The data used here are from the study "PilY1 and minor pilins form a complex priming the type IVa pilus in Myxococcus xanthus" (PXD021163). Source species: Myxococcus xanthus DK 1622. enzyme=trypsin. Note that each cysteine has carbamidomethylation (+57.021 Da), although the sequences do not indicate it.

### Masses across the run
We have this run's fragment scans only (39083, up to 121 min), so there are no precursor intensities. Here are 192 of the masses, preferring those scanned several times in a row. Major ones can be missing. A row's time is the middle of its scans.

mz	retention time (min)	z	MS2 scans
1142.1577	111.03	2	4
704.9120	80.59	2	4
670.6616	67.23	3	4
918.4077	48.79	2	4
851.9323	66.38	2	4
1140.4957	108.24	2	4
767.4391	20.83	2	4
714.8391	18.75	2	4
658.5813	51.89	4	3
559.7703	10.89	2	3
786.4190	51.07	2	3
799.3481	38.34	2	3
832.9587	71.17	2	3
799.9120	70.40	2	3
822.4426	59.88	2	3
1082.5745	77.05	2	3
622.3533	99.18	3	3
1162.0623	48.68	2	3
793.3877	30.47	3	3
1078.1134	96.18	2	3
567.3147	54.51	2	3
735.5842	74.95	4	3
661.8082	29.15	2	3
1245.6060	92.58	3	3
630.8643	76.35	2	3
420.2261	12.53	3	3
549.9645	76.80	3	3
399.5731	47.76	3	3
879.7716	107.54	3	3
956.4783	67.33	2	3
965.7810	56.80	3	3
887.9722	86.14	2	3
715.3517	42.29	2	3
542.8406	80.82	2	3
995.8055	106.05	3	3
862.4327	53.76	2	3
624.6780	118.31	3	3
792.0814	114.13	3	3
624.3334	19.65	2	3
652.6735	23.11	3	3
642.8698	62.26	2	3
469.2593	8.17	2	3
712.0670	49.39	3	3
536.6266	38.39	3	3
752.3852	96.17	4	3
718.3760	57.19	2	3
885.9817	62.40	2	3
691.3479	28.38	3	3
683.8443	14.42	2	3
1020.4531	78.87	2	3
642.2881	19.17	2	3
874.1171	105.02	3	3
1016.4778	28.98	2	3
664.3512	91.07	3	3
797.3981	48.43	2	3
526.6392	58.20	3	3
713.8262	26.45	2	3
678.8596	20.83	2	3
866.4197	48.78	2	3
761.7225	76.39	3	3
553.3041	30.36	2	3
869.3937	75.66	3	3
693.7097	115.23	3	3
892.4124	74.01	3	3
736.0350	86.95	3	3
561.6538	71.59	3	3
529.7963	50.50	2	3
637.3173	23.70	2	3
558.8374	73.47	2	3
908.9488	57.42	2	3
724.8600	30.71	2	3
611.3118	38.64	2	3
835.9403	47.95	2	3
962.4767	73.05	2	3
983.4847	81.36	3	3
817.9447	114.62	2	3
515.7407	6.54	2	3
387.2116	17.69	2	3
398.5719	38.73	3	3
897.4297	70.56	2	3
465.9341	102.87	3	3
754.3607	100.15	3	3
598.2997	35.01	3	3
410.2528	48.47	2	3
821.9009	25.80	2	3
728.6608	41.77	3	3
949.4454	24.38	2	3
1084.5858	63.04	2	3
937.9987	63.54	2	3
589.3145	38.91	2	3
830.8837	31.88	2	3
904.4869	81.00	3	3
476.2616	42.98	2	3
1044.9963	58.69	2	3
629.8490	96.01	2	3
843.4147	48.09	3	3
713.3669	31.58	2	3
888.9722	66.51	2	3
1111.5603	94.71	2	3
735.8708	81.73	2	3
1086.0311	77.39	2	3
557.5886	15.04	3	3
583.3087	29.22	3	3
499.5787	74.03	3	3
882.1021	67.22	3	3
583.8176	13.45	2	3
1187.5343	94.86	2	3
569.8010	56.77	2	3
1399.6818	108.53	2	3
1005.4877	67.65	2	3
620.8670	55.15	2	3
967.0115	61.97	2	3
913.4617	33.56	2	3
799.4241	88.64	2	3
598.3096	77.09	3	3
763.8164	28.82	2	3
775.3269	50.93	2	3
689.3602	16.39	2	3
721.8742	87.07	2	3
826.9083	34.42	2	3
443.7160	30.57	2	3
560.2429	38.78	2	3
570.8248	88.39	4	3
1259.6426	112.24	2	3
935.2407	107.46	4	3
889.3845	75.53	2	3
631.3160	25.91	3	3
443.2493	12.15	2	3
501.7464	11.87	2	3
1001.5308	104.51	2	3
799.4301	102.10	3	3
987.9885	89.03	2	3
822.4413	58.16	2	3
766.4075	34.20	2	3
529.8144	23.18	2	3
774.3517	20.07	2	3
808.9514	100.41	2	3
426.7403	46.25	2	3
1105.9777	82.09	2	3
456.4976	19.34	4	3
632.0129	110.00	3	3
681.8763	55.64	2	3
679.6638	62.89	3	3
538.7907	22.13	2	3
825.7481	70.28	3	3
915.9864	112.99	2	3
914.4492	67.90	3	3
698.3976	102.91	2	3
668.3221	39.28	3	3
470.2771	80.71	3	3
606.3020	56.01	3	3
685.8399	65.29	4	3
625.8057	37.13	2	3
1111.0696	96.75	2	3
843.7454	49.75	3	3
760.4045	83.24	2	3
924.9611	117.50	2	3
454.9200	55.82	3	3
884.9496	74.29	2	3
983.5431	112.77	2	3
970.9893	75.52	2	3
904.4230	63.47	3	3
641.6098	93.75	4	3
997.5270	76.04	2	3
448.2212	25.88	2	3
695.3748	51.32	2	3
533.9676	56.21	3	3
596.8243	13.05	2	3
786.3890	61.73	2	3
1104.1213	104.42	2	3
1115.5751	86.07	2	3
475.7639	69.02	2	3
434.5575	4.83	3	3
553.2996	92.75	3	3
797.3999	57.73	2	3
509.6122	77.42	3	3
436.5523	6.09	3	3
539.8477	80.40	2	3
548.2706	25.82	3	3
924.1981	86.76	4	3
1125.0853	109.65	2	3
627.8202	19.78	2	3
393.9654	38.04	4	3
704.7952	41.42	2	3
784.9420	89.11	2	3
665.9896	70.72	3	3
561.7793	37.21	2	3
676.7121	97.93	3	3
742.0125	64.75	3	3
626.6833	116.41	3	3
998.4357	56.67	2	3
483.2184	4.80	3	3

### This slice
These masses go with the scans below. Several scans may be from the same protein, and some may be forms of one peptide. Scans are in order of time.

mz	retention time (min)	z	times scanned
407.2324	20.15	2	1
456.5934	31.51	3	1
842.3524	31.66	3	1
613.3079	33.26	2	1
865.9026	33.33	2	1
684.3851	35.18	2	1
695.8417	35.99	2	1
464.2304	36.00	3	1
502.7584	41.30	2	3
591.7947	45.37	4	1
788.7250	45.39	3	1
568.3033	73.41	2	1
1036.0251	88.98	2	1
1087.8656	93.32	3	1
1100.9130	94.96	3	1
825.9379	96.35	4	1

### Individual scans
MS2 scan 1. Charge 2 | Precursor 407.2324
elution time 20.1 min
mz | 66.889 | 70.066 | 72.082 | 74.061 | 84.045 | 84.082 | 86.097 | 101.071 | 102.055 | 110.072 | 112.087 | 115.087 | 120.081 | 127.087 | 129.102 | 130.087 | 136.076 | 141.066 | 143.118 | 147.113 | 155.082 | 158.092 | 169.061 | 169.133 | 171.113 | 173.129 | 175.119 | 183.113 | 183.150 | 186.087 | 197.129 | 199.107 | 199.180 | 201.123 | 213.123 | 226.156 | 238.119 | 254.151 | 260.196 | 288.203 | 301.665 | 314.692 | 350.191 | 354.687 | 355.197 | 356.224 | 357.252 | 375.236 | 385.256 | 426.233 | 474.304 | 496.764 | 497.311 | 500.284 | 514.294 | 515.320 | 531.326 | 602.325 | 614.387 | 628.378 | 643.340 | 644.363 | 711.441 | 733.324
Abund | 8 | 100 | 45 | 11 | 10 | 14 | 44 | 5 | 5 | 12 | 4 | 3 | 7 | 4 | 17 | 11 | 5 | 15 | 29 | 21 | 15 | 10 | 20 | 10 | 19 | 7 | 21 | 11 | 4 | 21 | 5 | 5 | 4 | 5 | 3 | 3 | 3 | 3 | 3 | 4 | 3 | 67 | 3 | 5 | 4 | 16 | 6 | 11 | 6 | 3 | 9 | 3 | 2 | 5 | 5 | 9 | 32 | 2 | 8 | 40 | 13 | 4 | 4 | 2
Suggested sequence: ANPGVSLR
Est. probability: 0.99
Source protein: OmpA domain protein (MXAN_6246, Q1CYZ8)
Labelled peaks: y1+ = 175.119 | y2+ = 288.203 | y3+ = 375.236 | y4+ = 474.304 | y5+ = 531.326 | y6+ = 628.378 | y6++ = 314.692 | b2+ = 186.087 | y5-NH3+ = 514.294 | b2-NH3+ = 169.061 | a2+ = 158.092 | int PG-CO = 127.087 | int PG = 155.082 | int SL-CO = 173.129 | int SL-H2O = 183.113 | int SL = 201.123 | int PGV = 254.151 | immonium P = 70.066 | immonium V = 72.082 | immonium L/I = 86.097 | immonium R-NH3 = 112.087
Looks chimeric with: TPVGTPIK (2+, m/z 406.75): y1+ = 147.113 | b2+ = 199.107 | y2+ = 260.196 | b4+ = 355.197 | y3+ = 357.252 | y5+ = 515.320 | y6+ = 614.387 | y7+ = 711.441

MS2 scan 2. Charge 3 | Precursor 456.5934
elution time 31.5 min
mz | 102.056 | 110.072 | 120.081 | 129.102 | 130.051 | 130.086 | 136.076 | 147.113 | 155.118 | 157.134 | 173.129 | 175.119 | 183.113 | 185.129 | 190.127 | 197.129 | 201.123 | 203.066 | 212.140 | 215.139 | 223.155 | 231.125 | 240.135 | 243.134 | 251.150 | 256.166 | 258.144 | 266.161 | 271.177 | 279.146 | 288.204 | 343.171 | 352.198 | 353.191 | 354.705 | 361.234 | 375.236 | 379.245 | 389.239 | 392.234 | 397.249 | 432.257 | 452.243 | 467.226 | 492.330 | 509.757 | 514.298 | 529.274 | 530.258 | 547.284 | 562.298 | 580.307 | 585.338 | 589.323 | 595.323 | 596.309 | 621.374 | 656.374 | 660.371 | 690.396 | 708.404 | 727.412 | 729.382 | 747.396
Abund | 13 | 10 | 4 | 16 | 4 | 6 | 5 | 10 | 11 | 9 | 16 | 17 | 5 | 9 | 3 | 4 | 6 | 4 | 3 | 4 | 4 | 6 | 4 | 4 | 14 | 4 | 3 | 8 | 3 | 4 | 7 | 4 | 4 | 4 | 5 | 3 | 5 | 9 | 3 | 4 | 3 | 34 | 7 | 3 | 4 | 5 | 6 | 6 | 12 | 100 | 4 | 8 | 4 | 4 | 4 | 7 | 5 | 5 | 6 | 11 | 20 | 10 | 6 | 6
Suggested sequence: KHILESIDGSLR
Est. probability: 0.99
Source protein: Oxidoreductase, aldo/keto reductase family (MXAN_6482, Q1CYB9)
Labelled peaks: y1+ = 175.119 | y2+ = 288.204 | y3+ = 375.236 | y4+ = 432.257 | y5+ = 547.284 | y6+ = 660.371 | y7+ = 747.396 | b2+ = 266.161 | b3+ = 379.245 | b3++ = 190.127 | b4+ = 492.330 | b5+ = 621.374 | b6+ = 708.404 | b6++ = 354.705 | y2-NH3+ = 271.177 | y5-H2O+ = 529.274 | y5-NH3+ = 530.258 | b3-H2O+ = 361.234 | b6-H2O+ = 690.396 | int SI-CO = 173.129 | int SI-H2O = 183.113 | int SI = 201.123 | int LE-CO = 215.139 | int GSL-H2O = 240.135 | int LE = 243.134 | int GSL = 258.144 | immonium E = 102.056 | immonium H = 110.072
Looks chimeric with: IHTVELNDGEKAELEK (4+, m/z 456.99): y1+ = 147.113 | b2+ = 251.150 | b3+ = 352.198 | y3+ = 389.239 | b5+ = 580.307 | y5+ = 589.323

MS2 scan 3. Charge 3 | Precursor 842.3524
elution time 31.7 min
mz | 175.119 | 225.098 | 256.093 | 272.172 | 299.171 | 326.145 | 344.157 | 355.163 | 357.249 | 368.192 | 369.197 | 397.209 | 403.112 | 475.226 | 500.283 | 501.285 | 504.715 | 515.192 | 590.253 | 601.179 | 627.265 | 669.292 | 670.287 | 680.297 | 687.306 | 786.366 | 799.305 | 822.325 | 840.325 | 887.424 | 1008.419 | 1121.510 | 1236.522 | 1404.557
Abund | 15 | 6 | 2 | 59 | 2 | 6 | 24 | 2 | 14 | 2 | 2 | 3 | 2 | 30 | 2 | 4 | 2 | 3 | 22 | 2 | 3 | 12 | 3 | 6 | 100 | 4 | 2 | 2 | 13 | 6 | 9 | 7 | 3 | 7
Suggested sequence: SHTPEQCPALDDDGDTVPN[+0.9840]GQDR
Est. probability: 0.99
Source protein: OmpA domain protein (MXAN_6246, Q1CYZ8)
Labelled peaks: y1+ = 175.119 | y4+ = 475.226 | y5+ = 590.253 | y6+ = 687.306 | y6++ = 344.157 | y7+ = 786.366 | y8+ = 887.424 | y13+ = 1404.557 | b2+ = 225.098 | b3+ = 326.145 | b6+ = 680.297 | b7+ = 840.325 | b9+ = 1008.419 | b9++ = 504.715 | b10+ = 1121.510 | b11+ = 1236.522 | y6-H2O+ = 669.292 | y6-NH3+ = 670.287 | b7-H2O+ = 822.325 | int PEQ = 355.163 | int PALD = 397.209 | int DDDG = 403.112 | int PEQC = 515.192 | int PALDDD = 627.265

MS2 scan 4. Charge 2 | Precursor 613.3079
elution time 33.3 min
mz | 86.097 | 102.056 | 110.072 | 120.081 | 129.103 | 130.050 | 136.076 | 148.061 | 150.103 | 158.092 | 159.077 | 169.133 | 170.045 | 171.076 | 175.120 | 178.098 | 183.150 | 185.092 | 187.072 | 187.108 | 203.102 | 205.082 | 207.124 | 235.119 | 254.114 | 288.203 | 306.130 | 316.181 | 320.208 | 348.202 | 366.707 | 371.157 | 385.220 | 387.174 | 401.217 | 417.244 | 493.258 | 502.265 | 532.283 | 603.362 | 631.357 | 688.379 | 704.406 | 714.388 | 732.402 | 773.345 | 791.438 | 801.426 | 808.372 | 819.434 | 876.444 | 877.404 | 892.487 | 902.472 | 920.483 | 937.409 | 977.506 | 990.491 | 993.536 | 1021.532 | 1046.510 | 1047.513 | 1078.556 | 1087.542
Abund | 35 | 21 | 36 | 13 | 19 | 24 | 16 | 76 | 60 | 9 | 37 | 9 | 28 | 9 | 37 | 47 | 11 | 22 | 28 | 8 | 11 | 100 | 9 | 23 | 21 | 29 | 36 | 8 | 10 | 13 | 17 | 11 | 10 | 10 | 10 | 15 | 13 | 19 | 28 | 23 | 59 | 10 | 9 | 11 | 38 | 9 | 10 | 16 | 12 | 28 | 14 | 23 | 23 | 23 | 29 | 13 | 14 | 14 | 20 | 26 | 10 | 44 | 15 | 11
Suggested sequence: RVEFVTSTTGE
Est. probability: 0.99
Source protein: OmpA domain protein (MXAN_6246, Q1CYZ8)
Labelled peaks: y1+ = 148.061 | y2+ = 205.082 | y3+ = 306.130 | b3+ = 385.220 | b4+ = 532.283 | b5+ = 631.357 | b5++ = 316.181 | b6+ = 732.402 | b6++ = 366.707 | b7+ = 819.434 | b8+ = 920.483 | b9+ = 1021.532 | b10+ = 1078.556 | y1-H2O+ = 130.050 | y2-H2O+ = 187.072 | b6-H2O+ = 714.388 | b7-H2O+ = 801.426 | b7-H2O++ = 401.217 | b8-H2O+ = 902.472 | b9-H2O++ = 502.265 | a5+ = 603.362 | a6+ = 704.406 | a7+ = 791.438 | a8+ = 892.487 | a9+ = 993.536 | int TG = 159.077 | int TT-H2O = 185.092 | int TT = 203.102 | immonium E = 102.056 | immonium F = 120.081

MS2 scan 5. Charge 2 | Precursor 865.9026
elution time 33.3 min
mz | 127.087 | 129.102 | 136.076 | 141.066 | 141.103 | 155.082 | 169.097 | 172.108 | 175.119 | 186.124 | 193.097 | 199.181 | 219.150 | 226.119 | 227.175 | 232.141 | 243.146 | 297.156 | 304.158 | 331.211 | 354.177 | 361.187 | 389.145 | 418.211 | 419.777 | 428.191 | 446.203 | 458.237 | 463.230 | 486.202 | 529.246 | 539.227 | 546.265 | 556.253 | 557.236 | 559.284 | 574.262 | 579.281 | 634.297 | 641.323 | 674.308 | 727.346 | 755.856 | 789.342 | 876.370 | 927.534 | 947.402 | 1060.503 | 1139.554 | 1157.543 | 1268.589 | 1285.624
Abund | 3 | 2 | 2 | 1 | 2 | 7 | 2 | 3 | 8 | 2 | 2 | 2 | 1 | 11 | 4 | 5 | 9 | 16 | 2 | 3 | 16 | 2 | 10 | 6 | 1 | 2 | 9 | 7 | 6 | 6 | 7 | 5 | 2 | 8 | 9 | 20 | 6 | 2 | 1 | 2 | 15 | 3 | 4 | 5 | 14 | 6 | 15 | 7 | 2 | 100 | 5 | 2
Suggested sequence: GYGPAQPIASN[+0.9840]DTPEGR
Est. probability: 0.99
Source protein: OmpA domain protein (MXAN_6246, Q1CYZ8)
Labelled peaks: y1+ = 175.119 | y2+ = 232.141 | y3+ = 361.187 | y4+ = 458.237 | y5+ = 559.284 | y6+ = 674.308 | y7+ = 789.342 | y8+ = 876.370 | y9+ = 947.402 | y10+ = 1060.503 | y11+ = 1157.543 | y11++ = 579.281 | y12+ = 1285.624 | y14++ = 727.346 | y15++ = 755.856 | b5+ = 446.203 | b6+ = 574.262 | y11-H2O+ = 1139.554 | y12-NH3+ = 1268.589 | y12-H2O++ = 634.297 | b5-H2O+ = 428.191 | b6-H2O+ = 556.253 | b6-NH3+ = 557.236 | a2+ = 193.097 | a5+ = 418.211 | a6+ = 546.265 | int GP-CO = 127.087 | int PA-CO = 141.103 | int GP = 155.082 | int PA = 169.097 | int QP = 226.119 | int PAQ = 297.156 | int GPAQ = 354.177 | immonium Y = 136.076

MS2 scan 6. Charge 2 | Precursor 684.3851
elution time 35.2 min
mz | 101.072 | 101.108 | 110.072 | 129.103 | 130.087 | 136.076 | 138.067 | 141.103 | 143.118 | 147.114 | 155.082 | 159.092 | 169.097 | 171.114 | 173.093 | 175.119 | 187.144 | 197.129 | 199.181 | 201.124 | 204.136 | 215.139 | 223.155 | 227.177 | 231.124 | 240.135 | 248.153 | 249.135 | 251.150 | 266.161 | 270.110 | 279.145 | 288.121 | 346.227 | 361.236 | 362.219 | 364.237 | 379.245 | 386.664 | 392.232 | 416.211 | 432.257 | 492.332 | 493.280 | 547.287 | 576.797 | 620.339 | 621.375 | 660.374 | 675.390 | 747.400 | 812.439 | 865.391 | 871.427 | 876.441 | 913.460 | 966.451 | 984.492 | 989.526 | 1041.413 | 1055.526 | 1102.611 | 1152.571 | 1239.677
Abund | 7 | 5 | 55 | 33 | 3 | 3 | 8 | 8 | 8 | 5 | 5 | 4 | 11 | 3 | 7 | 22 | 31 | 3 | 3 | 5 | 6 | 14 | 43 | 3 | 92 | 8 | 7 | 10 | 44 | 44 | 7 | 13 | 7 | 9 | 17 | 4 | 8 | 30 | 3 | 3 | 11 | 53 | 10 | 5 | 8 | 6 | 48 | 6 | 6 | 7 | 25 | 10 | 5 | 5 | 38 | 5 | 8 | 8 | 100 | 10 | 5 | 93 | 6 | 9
Same neutral mass as scan 2, in a different charge state, but 4 min later. Shared peaks include scan 2's b3+, b4+, b5+, y1+, y4+, y5+, y6+ and y7+.
Suggested sequence: KHILESIDGSLR
Est. probability: 0.99
Source protein: Oxidoreductase, aldo/keto reductase family (MXAN_6482, Q1CYB9)
Labelled peaks: y1+ = 175.119 | y4+ = 432.257 | y5+ = 547.287 | y6+ = 660.374 | y7+ = 747.400 | y8+ = 876.441 | y9+ = 989.526 | y10+ = 1102.611 | y11+ = 1239.677 | y11++ = 620.339 | b2+ = 266.161 | b3+ = 379.245 | b4+ = 492.332 | b5+ = 621.375 | b2-H2O+ = 248.153 | b2-NH3+ = 249.135 | b3-H2O+ = 361.236 | b3-NH3+ = 362.219 | a1+ = 101.108 | int IL-CO = 199.181 | int SI = 201.124 | int HI-CO = 223.155 | int IL = 227.177 | int HI = 251.150 | int HIL = 364.237 | int HILE = 493.280 | immonium H = 110.072

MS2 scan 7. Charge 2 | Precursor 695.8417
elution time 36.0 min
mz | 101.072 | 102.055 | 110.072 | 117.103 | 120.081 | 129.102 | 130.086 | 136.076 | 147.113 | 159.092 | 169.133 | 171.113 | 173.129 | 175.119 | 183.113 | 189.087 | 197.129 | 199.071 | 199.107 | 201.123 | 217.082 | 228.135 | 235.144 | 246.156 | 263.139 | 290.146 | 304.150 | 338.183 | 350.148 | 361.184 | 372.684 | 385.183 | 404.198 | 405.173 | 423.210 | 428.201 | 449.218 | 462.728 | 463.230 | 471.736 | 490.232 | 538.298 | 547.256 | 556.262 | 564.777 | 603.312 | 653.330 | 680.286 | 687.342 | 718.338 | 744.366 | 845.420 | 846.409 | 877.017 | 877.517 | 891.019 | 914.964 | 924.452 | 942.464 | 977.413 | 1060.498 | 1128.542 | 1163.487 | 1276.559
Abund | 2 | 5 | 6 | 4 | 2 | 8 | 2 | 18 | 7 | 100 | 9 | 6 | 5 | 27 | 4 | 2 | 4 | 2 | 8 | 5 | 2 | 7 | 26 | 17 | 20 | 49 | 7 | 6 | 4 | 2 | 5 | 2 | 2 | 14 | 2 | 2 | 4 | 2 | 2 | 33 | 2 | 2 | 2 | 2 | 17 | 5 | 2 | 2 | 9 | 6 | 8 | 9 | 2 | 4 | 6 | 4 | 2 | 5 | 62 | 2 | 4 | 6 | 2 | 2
Suggested sequence: VYWPTGPGKN[+0.9840]DR
Est. probability: 0.99
Source protein: Oxidoreductase, aldo/keto reductase family (MXAN_6482, Q1CYB9)
Labelled peaks: y1+ = 175.119 | y2+ = 290.146 | y3+ = 405.173 | y6+ = 687.342 | y7+ = 744.366 | y7++ = 372.684 | y8++ = 423.210 | y9+ = 942.464 | y9++ = 471.736 | y10+ = 1128.542 | y10++ = 564.777 | b2+ = 263.139 | b3+ = 449.218 | y9-H2O+ = 924.452 | y9-H2O++ = 462.728 | y10-NH3++ = 556.262 | a2+ = 235.144 | int PT-CO = 171.113 | int PT = 199.107 | int YW = 350.148 | int PTGPGK = 538.298 | immonium Y = 136.076 | immonium W = 159.092 | y9-H2O++ 13C = 463.230

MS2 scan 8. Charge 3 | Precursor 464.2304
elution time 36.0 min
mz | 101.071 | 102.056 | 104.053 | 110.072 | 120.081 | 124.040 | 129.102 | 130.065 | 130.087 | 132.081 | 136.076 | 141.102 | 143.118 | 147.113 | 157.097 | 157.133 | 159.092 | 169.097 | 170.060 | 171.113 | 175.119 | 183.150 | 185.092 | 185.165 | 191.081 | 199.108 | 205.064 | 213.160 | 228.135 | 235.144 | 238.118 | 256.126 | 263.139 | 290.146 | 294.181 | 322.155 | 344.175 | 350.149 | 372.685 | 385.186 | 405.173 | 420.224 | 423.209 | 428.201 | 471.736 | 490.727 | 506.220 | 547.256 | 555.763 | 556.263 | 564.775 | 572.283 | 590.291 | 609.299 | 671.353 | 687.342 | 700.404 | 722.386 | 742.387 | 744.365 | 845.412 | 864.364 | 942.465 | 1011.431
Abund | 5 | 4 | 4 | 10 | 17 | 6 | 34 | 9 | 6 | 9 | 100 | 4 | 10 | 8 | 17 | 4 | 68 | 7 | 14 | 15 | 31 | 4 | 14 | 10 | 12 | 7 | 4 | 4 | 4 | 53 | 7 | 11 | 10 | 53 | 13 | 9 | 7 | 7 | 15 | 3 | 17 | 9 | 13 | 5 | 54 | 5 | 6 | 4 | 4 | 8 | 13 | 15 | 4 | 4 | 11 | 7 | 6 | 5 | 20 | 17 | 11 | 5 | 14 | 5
The same neutral mass as scan 7, in a different charge state and at about the same time. Shared peaks include that scan's y3+, y6+, y7+, y7++, y8++, y9+, y9++ and y10++.
Suggested sequence: VYWPTGPGKN[+0.9840]DR
Est. probability: 0.99
Source protein: Oxidoreductase, aldo/keto reductase family (MXAN_6482, Q1CYB9)
Labelled peaks: y1+ = 175.119 | y2+ = 290.146 | y3+ = 405.173 | y5+ = 590.291 | y6+ = 687.342 | y6++ = 344.175 | y7+ = 744.365 | y7++ = 372.685 | y8+ = 845.412 | y8++ = 423.209 | y9+ = 942.465 | y9++ = 471.736 | y10++ = 564.775 | b2+ = 263.139 | y5-H2O+ = 572.283 | y10-NH3++ = 556.263 | a2+ = 235.144 | int PT-CO = 171.113 | int PT = 199.108 | int YW-CO = 322.155 | int YW = 350.149 | int WPT = 385.186 | immonium Y = 136.076 | immonium W = 159.092

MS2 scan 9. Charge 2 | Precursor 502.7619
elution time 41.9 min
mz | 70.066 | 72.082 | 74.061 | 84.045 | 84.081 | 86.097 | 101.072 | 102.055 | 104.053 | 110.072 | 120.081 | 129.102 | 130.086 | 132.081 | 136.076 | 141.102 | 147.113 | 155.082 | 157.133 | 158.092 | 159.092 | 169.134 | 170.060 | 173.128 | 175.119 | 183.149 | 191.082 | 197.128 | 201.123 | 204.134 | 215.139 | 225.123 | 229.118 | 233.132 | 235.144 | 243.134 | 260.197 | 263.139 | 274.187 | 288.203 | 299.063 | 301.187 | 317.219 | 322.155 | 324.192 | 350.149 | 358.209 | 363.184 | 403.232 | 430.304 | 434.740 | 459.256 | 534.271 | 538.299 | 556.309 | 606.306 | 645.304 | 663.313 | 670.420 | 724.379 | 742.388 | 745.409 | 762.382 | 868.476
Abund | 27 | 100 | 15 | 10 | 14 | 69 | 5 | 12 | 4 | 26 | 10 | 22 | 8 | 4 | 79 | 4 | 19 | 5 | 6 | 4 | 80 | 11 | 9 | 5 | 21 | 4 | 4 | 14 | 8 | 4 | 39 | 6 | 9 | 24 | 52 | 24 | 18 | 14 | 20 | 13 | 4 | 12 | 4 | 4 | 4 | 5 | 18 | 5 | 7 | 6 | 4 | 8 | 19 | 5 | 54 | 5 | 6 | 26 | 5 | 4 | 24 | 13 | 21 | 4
Compared with scan 7, the neutral mass is about 386.16 Da lighter. The peaks in common include that scan's b2+. Moved by the same mass: that scan's y6+ to 301.187 (y3+ here), y7+ to 358.209 (y4+ here), y9+ to 556.309 (y6+ here), y10+ to 742.388 (y7+ here).
Suggested sequence: VYWPTGPGK
Est. probability: 0.99
Source protein: Oxidoreductase, aldo/keto reductase family (MXAN_6482, Q1CYB9)
Labelled peaks: y1+ = 147.113 | y2+ = 204.134 | y3+ = 301.187 | y4+ = 358.209 | y5+ = 459.256 | y6+ = 556.309 | y7+ = 742.388 | b2+ = 263.139 | y1-H2O+ = 129.102 | y1-NH3+ = 130.086 | y6-H2O+ = 538.299 | y7-H2O+ = 724.379 | y7-NH3++ = 363.184 | a2+ = 235.144 | int GP = 155.082 | int YW-CO = 322.155 | int YW = 350.149 | immonium P = 70.066 | immonium V = 72.082 | immonium T = 74.061 | immonium K-NH3 = 84.081 | immonium Y = 136.076 | immonium W = 159.092
Looks chimeric with: ELVEMEVR (2+, m/z 502.76): y1+ = 175.119 | b2+ = 243.134 | y2+ = 274.187 | y3+ = 403.232 | y4+ = 534.271 | y5+ = 663.313 | y6+ = 762.382

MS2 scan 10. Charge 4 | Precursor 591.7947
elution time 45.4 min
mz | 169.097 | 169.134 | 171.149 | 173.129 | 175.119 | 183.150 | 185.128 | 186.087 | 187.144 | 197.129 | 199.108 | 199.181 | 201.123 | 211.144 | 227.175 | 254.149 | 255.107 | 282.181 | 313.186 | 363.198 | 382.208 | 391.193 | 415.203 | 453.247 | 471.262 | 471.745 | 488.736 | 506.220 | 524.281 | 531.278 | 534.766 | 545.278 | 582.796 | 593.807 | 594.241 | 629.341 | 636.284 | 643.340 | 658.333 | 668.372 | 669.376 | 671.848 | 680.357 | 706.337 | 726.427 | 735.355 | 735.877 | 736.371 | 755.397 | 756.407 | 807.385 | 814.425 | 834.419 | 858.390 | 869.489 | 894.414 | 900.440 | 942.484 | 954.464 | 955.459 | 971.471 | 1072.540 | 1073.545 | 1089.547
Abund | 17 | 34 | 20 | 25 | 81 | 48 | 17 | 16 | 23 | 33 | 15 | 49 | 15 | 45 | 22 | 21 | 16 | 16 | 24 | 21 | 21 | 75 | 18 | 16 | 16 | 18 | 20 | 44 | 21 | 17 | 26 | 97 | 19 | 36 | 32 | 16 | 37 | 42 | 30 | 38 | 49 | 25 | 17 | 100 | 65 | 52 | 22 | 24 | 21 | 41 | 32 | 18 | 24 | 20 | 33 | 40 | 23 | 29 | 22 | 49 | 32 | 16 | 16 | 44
Suggested sequence: LPTEHHVQFPVGQSTLSDSER
Est. probability: 0.99
Source protein: OmpA domain protein (MXAN_6246, Q1CYZ8)
Labelled peaks: y1+ = 175.119 | y3+ = 391.193 | y4+ = 506.220 | y6+ = 706.337 | y7+ = 807.385 | y8+ = 894.414 | b2+ = 211.144 | b7+ = 814.425 | b8+ = 942.484 | b8++ = 471.745 | b9+ = 1089.547 | b9++ = 545.278 | b10++ = 593.807 | b11++ = 643.340 | b12++ = 671.848 | b13++ = 735.877 | a2+ = 183.150 | int PV-CO = 169.134 | int LS-CO = 173.129 | int GQ = 186.087 | int PV = 197.129 | int PT = 199.108 | int LS = 201.123 | int PVG = 254.149 | int PVGQ = 382.208

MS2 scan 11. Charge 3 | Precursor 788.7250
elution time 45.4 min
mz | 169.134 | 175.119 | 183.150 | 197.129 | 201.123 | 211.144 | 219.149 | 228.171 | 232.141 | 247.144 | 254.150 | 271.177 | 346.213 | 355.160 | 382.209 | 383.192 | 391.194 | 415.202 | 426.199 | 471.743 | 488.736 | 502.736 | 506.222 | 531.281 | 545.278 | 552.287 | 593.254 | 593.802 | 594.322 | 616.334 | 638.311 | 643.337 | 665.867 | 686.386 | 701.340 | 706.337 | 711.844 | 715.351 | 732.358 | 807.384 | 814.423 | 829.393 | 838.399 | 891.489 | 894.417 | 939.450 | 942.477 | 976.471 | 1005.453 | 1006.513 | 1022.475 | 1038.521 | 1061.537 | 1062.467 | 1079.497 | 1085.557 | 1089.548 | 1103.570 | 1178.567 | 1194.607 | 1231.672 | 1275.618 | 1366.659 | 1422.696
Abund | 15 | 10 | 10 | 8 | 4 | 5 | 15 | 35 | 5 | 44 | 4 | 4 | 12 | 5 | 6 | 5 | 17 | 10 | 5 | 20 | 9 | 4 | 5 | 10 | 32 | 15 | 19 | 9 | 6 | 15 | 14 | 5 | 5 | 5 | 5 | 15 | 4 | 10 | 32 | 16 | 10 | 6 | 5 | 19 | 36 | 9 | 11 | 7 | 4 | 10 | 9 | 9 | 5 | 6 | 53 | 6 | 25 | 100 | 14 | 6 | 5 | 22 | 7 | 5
Same neutral mass as scan 10, in a different charge state and at about the same time. The peaks in common include that scan's b10++, b11++, y1+, y3+, y4+, y6+, y7+ and y8+.
Suggested sequence: LPTEHHVQFPVGQSTLSDSER
Est. probability: 0.99
Source protein: OmpA domain protein (MXAN_6246, Q1CYZ8)
Labelled peaks: y1+ = 175.119 | y3+ = 391.194 | y4+ = 506.222 | y5+ = 593.254 | y6+ = 706.337 | y7+ = 807.384 | y8+ = 894.417 | y9+ = 1022.475 | y10+ = 1079.497 | y11+ = 1178.567 | y12+ = 1275.618 | y12++ = 638.311 | y13+ = 1422.696 | y13++ = 711.844 | b2+ = 211.144 | b6+ = 715.351 | b7+ = 814.423 | b8+ = 942.477 | b8++ = 471.743 | b9+ = 1089.548 | b9++ = 545.278 | b10++ = 593.802 | b11++ = 643.337 | y9-NH3+ = 1005.453 | y9-H2O++ = 502.736 | y10-NH3+ = 1062.467 | a2+ = 183.150 | int PV-CO = 169.134 | int PV = 197.129 | int LS = 201.123 | int PVG = 254.150 | int PVGQ = 382.209 | int PTEHHV = 701.340
Looks chimeric with: FVVKPDGSTVLTGTR (2+, m/z 788.94): b2+ = 247.144 | b3+ = 346.213 | b6+ = 686.386 | y9+ = 891.489 | y10+ = 1006.513 | y11+ = 1103.570 | y12+ = 1231.672

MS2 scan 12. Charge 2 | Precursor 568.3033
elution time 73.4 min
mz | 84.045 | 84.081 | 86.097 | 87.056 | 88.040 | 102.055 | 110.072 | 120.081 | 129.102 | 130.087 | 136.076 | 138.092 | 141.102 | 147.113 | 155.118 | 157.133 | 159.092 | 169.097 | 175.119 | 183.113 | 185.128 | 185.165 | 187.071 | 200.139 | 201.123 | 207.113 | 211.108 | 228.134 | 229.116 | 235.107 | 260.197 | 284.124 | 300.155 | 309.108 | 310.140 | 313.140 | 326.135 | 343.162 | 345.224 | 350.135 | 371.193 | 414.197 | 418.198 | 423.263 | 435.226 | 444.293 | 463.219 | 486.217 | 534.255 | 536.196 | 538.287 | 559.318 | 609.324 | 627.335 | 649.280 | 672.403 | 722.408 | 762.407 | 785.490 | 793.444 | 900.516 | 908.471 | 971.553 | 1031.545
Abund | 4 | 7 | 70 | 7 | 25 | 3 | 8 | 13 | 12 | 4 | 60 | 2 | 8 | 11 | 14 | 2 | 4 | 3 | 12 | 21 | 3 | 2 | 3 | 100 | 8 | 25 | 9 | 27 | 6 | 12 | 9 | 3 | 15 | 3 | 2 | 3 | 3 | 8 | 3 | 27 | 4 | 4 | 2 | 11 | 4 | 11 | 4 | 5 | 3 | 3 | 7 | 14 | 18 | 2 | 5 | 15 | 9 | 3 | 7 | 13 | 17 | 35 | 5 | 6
Suggested sequence: NLDAIADYLK
Est. probability: 0.99
Source protein: OmpA domain protein (MXAN_6246, Q1CYZ8)
Labelled peaks: y1+ = 147.113 | y2+ = 260.197 | y3+ = 423.263 | y4+ = 538.287 | y5+ = 609.324 | y6+ = 722.408 | y7+ = 793.444 | y8+ = 908.471 | b2+ = 228.134 | b3+ = 343.162 | b4+ = 414.197 | y1-H2O+ = 129.102 | y1-NH3+ = 130.087 | b2-NH3+ = 211.108 | b3-NH3+ = 326.135 | a1+ = 87.056 | a2+ = 200.139 | int AI-CO = 157.133 | int AI = 185.128 | int DA = 187.071 | int LD-CO = 201.123 | int LD = 229.116 | int LDA = 300.155 | int DAIA = 371.193 | immonium K-NH3 = 84.081 | immonium L/I = 86.097 | immonium D = 88.040 | immonium Y = 136.076
Looks chimeric with: YADLLDVVAR (2+, m/z 567.81): y1+ = 175.119 | b2+ = 235.107 | y3+ = 345.224 | b3+ = 350.135 | y4+ = 444.293 | b4+ = 463.219 | y5+ = 559.318 | y6+ = 672.403 | y7+ = 785.490 | y8+ = 900.516 | y9+ = 971.553

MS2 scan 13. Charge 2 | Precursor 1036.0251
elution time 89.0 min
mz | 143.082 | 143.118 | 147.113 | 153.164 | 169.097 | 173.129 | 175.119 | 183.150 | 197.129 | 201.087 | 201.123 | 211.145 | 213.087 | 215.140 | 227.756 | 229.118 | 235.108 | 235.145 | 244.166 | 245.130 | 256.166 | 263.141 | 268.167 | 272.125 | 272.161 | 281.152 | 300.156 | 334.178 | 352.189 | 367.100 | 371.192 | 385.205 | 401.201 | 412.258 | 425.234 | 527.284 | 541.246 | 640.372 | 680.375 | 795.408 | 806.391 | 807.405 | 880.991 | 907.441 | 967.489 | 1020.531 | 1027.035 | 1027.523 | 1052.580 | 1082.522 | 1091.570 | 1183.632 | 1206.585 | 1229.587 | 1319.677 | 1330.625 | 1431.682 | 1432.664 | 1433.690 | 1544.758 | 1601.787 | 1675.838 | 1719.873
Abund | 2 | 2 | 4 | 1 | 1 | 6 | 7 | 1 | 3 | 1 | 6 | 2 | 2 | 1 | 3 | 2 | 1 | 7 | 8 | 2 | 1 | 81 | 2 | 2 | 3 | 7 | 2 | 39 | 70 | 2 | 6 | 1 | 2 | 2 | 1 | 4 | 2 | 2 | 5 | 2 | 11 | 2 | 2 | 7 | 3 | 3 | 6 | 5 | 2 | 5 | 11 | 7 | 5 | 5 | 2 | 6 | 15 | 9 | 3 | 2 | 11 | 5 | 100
Suggested sequence: AALDVGITTFDTADVYAATR
Est. probability: 0.99
Source protein: Oxidoreductase, aldo/keto reductase family (MXAN_6482, Q1CYB9)
Labelled peaks: y1+ = 175.119 | y6+ = 680.375 | y7+ = 795.408 | y9+ = 967.489 | y10+ = 1082.522 | y11+ = 1229.587 | y12+ = 1330.625 | y13+ = 1431.682 | y14+ = 1544.758 | y15+ = 1601.787 | b2+ = 143.082 | b3+ = 256.166 | b4+ = 371.192 | b6+ = 527.284 | b7+ = 640.372 | precursor-H2O++ = 1027.035 | precursor-NH3++ = 1027.523

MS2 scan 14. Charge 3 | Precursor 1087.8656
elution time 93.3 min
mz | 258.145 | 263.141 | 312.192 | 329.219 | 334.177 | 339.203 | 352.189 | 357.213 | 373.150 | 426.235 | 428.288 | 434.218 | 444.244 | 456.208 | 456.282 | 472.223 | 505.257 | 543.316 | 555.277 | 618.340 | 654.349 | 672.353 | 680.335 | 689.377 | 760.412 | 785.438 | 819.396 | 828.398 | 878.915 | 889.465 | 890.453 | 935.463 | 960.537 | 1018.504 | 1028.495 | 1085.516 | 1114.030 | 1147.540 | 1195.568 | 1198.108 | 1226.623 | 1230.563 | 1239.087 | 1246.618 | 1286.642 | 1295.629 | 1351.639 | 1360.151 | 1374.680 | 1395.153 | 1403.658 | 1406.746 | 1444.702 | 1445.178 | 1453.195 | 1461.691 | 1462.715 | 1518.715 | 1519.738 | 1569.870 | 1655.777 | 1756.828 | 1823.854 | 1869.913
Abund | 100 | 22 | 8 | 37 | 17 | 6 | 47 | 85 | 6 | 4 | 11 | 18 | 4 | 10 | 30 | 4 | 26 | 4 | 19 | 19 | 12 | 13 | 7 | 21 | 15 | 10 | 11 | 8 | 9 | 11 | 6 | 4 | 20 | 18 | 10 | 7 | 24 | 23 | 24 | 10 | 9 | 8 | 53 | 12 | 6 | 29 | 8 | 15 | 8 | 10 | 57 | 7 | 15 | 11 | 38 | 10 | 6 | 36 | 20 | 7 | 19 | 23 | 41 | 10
Suggested sequence: SGLVVSEISYGNWITHGSQVEEEAALACVR
Est. probability: 0.99
Source protein: Oxidoreductase, aldo/keto reductase family (MXAN_6482, Q1CYB9)
Labelled peaks: y3+ = 434.218 | y4+ = 505.257 | y5+ = 618.340 | y6+ = 689.377 | y7+ = 760.412 | y8+ = 889.465 | y9+ = 1018.504 | y10+ = 1147.540 | y11+ = 1246.618 | y12+ = 1374.680 | y13+ = 1461.691 | y14+ = 1518.715 | y15+ = 1655.777 | y15++ = 828.398 | y16+ = 1756.828 | y16++ = 878.915 | y17+ = 1869.913 | y17++ = 935.463 | y18++ = 1028.495 | y19++ = 1085.516 | y20++ = 1114.030 | y21++ = 1195.568 | y22++ = 1239.087 | y23++ = 1295.629 | y24++ = 1360.151 | y25++ = 1403.658 | y26++ = 1453.195 | b3+ = 258.145 | b4+ = 357.213 | b5+ = 456.282 | b6+ = 543.316 | b7+ = 672.353 | b8+ = 785.438 | y13-NH3+ = 1444.702 | y15-H2O++ = 819.396 | y22-NH3++ = 1230.563 | y24-NH3++ = 1351.639 | y25-NH3++ = 1395.153 | b4-H2O+ = 339.203 | b7-H2O+ = 654.349 | a4+ = 329.219 | a5+ = 428.288

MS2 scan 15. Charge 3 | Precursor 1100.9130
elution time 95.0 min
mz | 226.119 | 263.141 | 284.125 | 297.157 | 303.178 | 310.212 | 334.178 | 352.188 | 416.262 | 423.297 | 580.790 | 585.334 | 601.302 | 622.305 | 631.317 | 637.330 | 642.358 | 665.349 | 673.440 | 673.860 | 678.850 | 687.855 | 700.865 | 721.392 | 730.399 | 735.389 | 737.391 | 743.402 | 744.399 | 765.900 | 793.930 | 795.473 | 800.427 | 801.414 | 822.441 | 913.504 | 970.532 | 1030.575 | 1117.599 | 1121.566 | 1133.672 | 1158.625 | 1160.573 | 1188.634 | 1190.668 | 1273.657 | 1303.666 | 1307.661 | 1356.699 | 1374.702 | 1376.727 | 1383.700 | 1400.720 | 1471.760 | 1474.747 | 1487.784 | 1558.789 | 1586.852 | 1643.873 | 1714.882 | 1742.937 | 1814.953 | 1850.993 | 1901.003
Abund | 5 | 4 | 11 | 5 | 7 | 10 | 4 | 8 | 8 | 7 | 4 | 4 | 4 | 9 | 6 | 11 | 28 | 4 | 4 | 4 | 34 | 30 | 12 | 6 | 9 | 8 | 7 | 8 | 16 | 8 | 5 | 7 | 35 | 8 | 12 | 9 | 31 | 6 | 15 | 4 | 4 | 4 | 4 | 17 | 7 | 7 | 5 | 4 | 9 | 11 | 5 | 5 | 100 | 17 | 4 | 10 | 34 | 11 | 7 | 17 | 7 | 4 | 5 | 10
Suggested sequence: LPVIIHQGGN[+0.9840]GADTLVGVSAPDAFGLGTPELGAR
Est. probability: 0.98
Source protein: OmpA domain protein (MXAN_6246, Q1CYZ8)
Labelled peaks: y3+ = 303.178 | y4+ = 416.262 | y6+ = 642.358 | y7+ = 743.402 | y8+ = 800.427 | y9+ = 913.504 | y10+ = 970.532 | y11+ = 1117.599 | y12+ = 1188.634 | y13+ = 1303.666 | y14+ = 1400.720 | y14++ = 700.865 | y15+ = 1471.760 | y16+ = 1558.789 | y18+ = 1714.882 | b3+ = 310.212 | b4+ = 423.297 | b6+ = 673.440 | b10+ = 1030.575 | b12+ = 1158.625 | b13+ = 1273.657 | b13++ = 637.330 | b14+ = 1374.702 | b14++ = 687.855 | b15+ = 1487.784 | b15++ = 744.399 | b16+ = 1586.852 | b16++ = 793.930 | b17+ = 1643.873 | b17++ = 822.441 | b18+ = 1742.937 | b20+ = 1901.003 | y14-NH3+ = 1383.700 | b14-H2O+ = 1356.699 | b14-H2O++ = 678.850 | b15-H2O++ = 735.389 | int APD = 284.125 | int PDAFGL = 601.302

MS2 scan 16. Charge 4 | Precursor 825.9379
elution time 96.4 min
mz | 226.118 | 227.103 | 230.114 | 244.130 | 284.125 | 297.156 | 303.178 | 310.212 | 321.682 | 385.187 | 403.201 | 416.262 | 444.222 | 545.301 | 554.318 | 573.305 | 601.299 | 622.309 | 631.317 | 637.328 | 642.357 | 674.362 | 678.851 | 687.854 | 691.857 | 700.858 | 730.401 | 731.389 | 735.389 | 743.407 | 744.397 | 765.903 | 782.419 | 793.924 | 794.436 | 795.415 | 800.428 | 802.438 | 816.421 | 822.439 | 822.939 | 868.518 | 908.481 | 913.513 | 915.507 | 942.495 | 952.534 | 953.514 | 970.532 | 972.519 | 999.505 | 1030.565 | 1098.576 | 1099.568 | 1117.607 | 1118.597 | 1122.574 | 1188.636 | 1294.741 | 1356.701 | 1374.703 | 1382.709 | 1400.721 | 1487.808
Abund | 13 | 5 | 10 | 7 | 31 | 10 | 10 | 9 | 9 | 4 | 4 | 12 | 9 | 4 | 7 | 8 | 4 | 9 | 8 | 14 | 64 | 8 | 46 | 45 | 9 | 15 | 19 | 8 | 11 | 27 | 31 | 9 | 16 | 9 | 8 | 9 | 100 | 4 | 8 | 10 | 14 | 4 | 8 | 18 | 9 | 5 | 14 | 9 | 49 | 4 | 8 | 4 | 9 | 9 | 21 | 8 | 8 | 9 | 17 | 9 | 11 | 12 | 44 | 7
Same neutral mass as scan 15, in a different charge state. The peaks in common include scan 15's y7+, y8+, y9+, y10+, y11+, y12+, y14+ and y14++.
Suggested sequence: LPVIIHQGGN[+0.9840]GADTLVGVSAPDAFGLGTPELGAR
Est. probability: 0.98
Source protein: OmpA domain protein (MXAN_6246, Q1CYZ8)
Labelled peaks: y3+ = 303.178 | y4+ = 416.262 | y5+ = 545.301 | y6+ = 642.357 | y6++ = 321.682 | y7+ = 743.407 | y8+ = 800.428 | y9+ = 913.513 | y10+ = 970.532 | y11+ = 1117.607 | y12+ = 1188.636 | y14+ = 1400.721 | y14++ = 700.858 | b3+ = 310.212 | b10+ = 1030.565 | b13++ = 637.328 | b14+ = 1374.703 | b14++ = 687.854 | b15++ = 744.397 | b16++ = 793.924 | b17++ = 822.439 | y8-H2O+ = 782.419 | y10-H2O+ = 952.534 | y10-NH3+ = 953.514 | y14-H2O+ = 1382.709 | y14-H2O++ = 691.857 | y23-H2O++ = 1098.576 | b14-H2O+ = 1356.701 | b14-H2O++ = 678.851 | b15-H2O++ = 735.389 | b20-NH3++ = 942.495 | int GVS-H2O = 226.118 | int PE = 227.103 | int GVS = 244.130 | int APD = 284.125 | int PDAFGL = 601.299 | b17++ 13C = 822.939

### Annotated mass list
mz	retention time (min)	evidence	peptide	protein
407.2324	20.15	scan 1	ANPGVSLR	OmpA domain protein (Q1CYZ8)
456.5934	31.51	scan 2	KHILESIDGSLR	Oxidoreductase, aldo/keto reductase family (Q1CYB9)
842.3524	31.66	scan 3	SHTPEQCPALDDDGDTVPN[+0.9840]GQDR	OmpA domain protein (Q1CYZ8)
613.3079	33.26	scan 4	RVEFVTSTTGE	OmpA domain protein (Q1CYZ8)
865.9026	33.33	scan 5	GYGPAQPIASN[+0.9840]DTPEGR	OmpA domain protein (Q1CYZ8)
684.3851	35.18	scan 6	KHILESIDGSLR	Oxidoreductase, aldo/keto reductase family (Q1CYB9)
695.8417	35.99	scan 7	VYWPTGPGKN[+0.9840]DR	Oxidoreductase, aldo/keto reductase family (Q1CYB9)
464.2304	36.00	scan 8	VYWPTGPGKN[+0.9840]DR	Oxidoreductase, aldo/keto reductase family (Q1CYB9)
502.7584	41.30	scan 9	VYWPTGPGK	Oxidoreductase, aldo/keto reductase family (Q1CYB9)
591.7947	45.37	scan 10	LPTEHHVQFPVGQSTLSDSER	OmpA domain protein (Q1CYZ8)
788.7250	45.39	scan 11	LPTEHHVQFPVGQSTLSDSER	OmpA domain protein (Q1CYZ8)
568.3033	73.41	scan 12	NLDAIADYLK	OmpA domain protein (Q1CYZ8)
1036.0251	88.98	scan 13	AALDVGITTFDTADVYAATR	Oxidoreductase, aldo/keto reductase family (Q1CYB9)
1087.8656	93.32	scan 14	SGLVVSEISYGNWITHGSQVEEEAALACVR	Oxidoreductase, aldo/keto reductase family (Q1CYB9)
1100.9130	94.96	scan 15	LPVIIHQGGN[+0.9840]GADTLVGVSAPDAFGLGTPELGAR	OmpA domain protein (Q1CYZ8)
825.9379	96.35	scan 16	LPVIIHQGGN[+0.9840]GADTLVGVSAPDAFGLGTPELGAR	OmpA domain protein (Q1CYZ8)

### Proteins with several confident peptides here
- Scans 1, 3, 4, 5, 10, 11, 12, 15 and 16: 7 peptides of OmpA domain protein (MXAN_6246, Q1CYZ8). These scans cover residues 122-155, 323-345, 425-445, 447-464, 507-523 and 528-538 of its 538 residues.
- Scans 2, 6, 7, 8, 9, 13 and 14: 5 peptides of Oxidoreductase, aldo/keto reductase family (MXAN_6482, Q1CYB9). These scans cover residues 9-58, 81-92 and 97-108 of its 332 residues.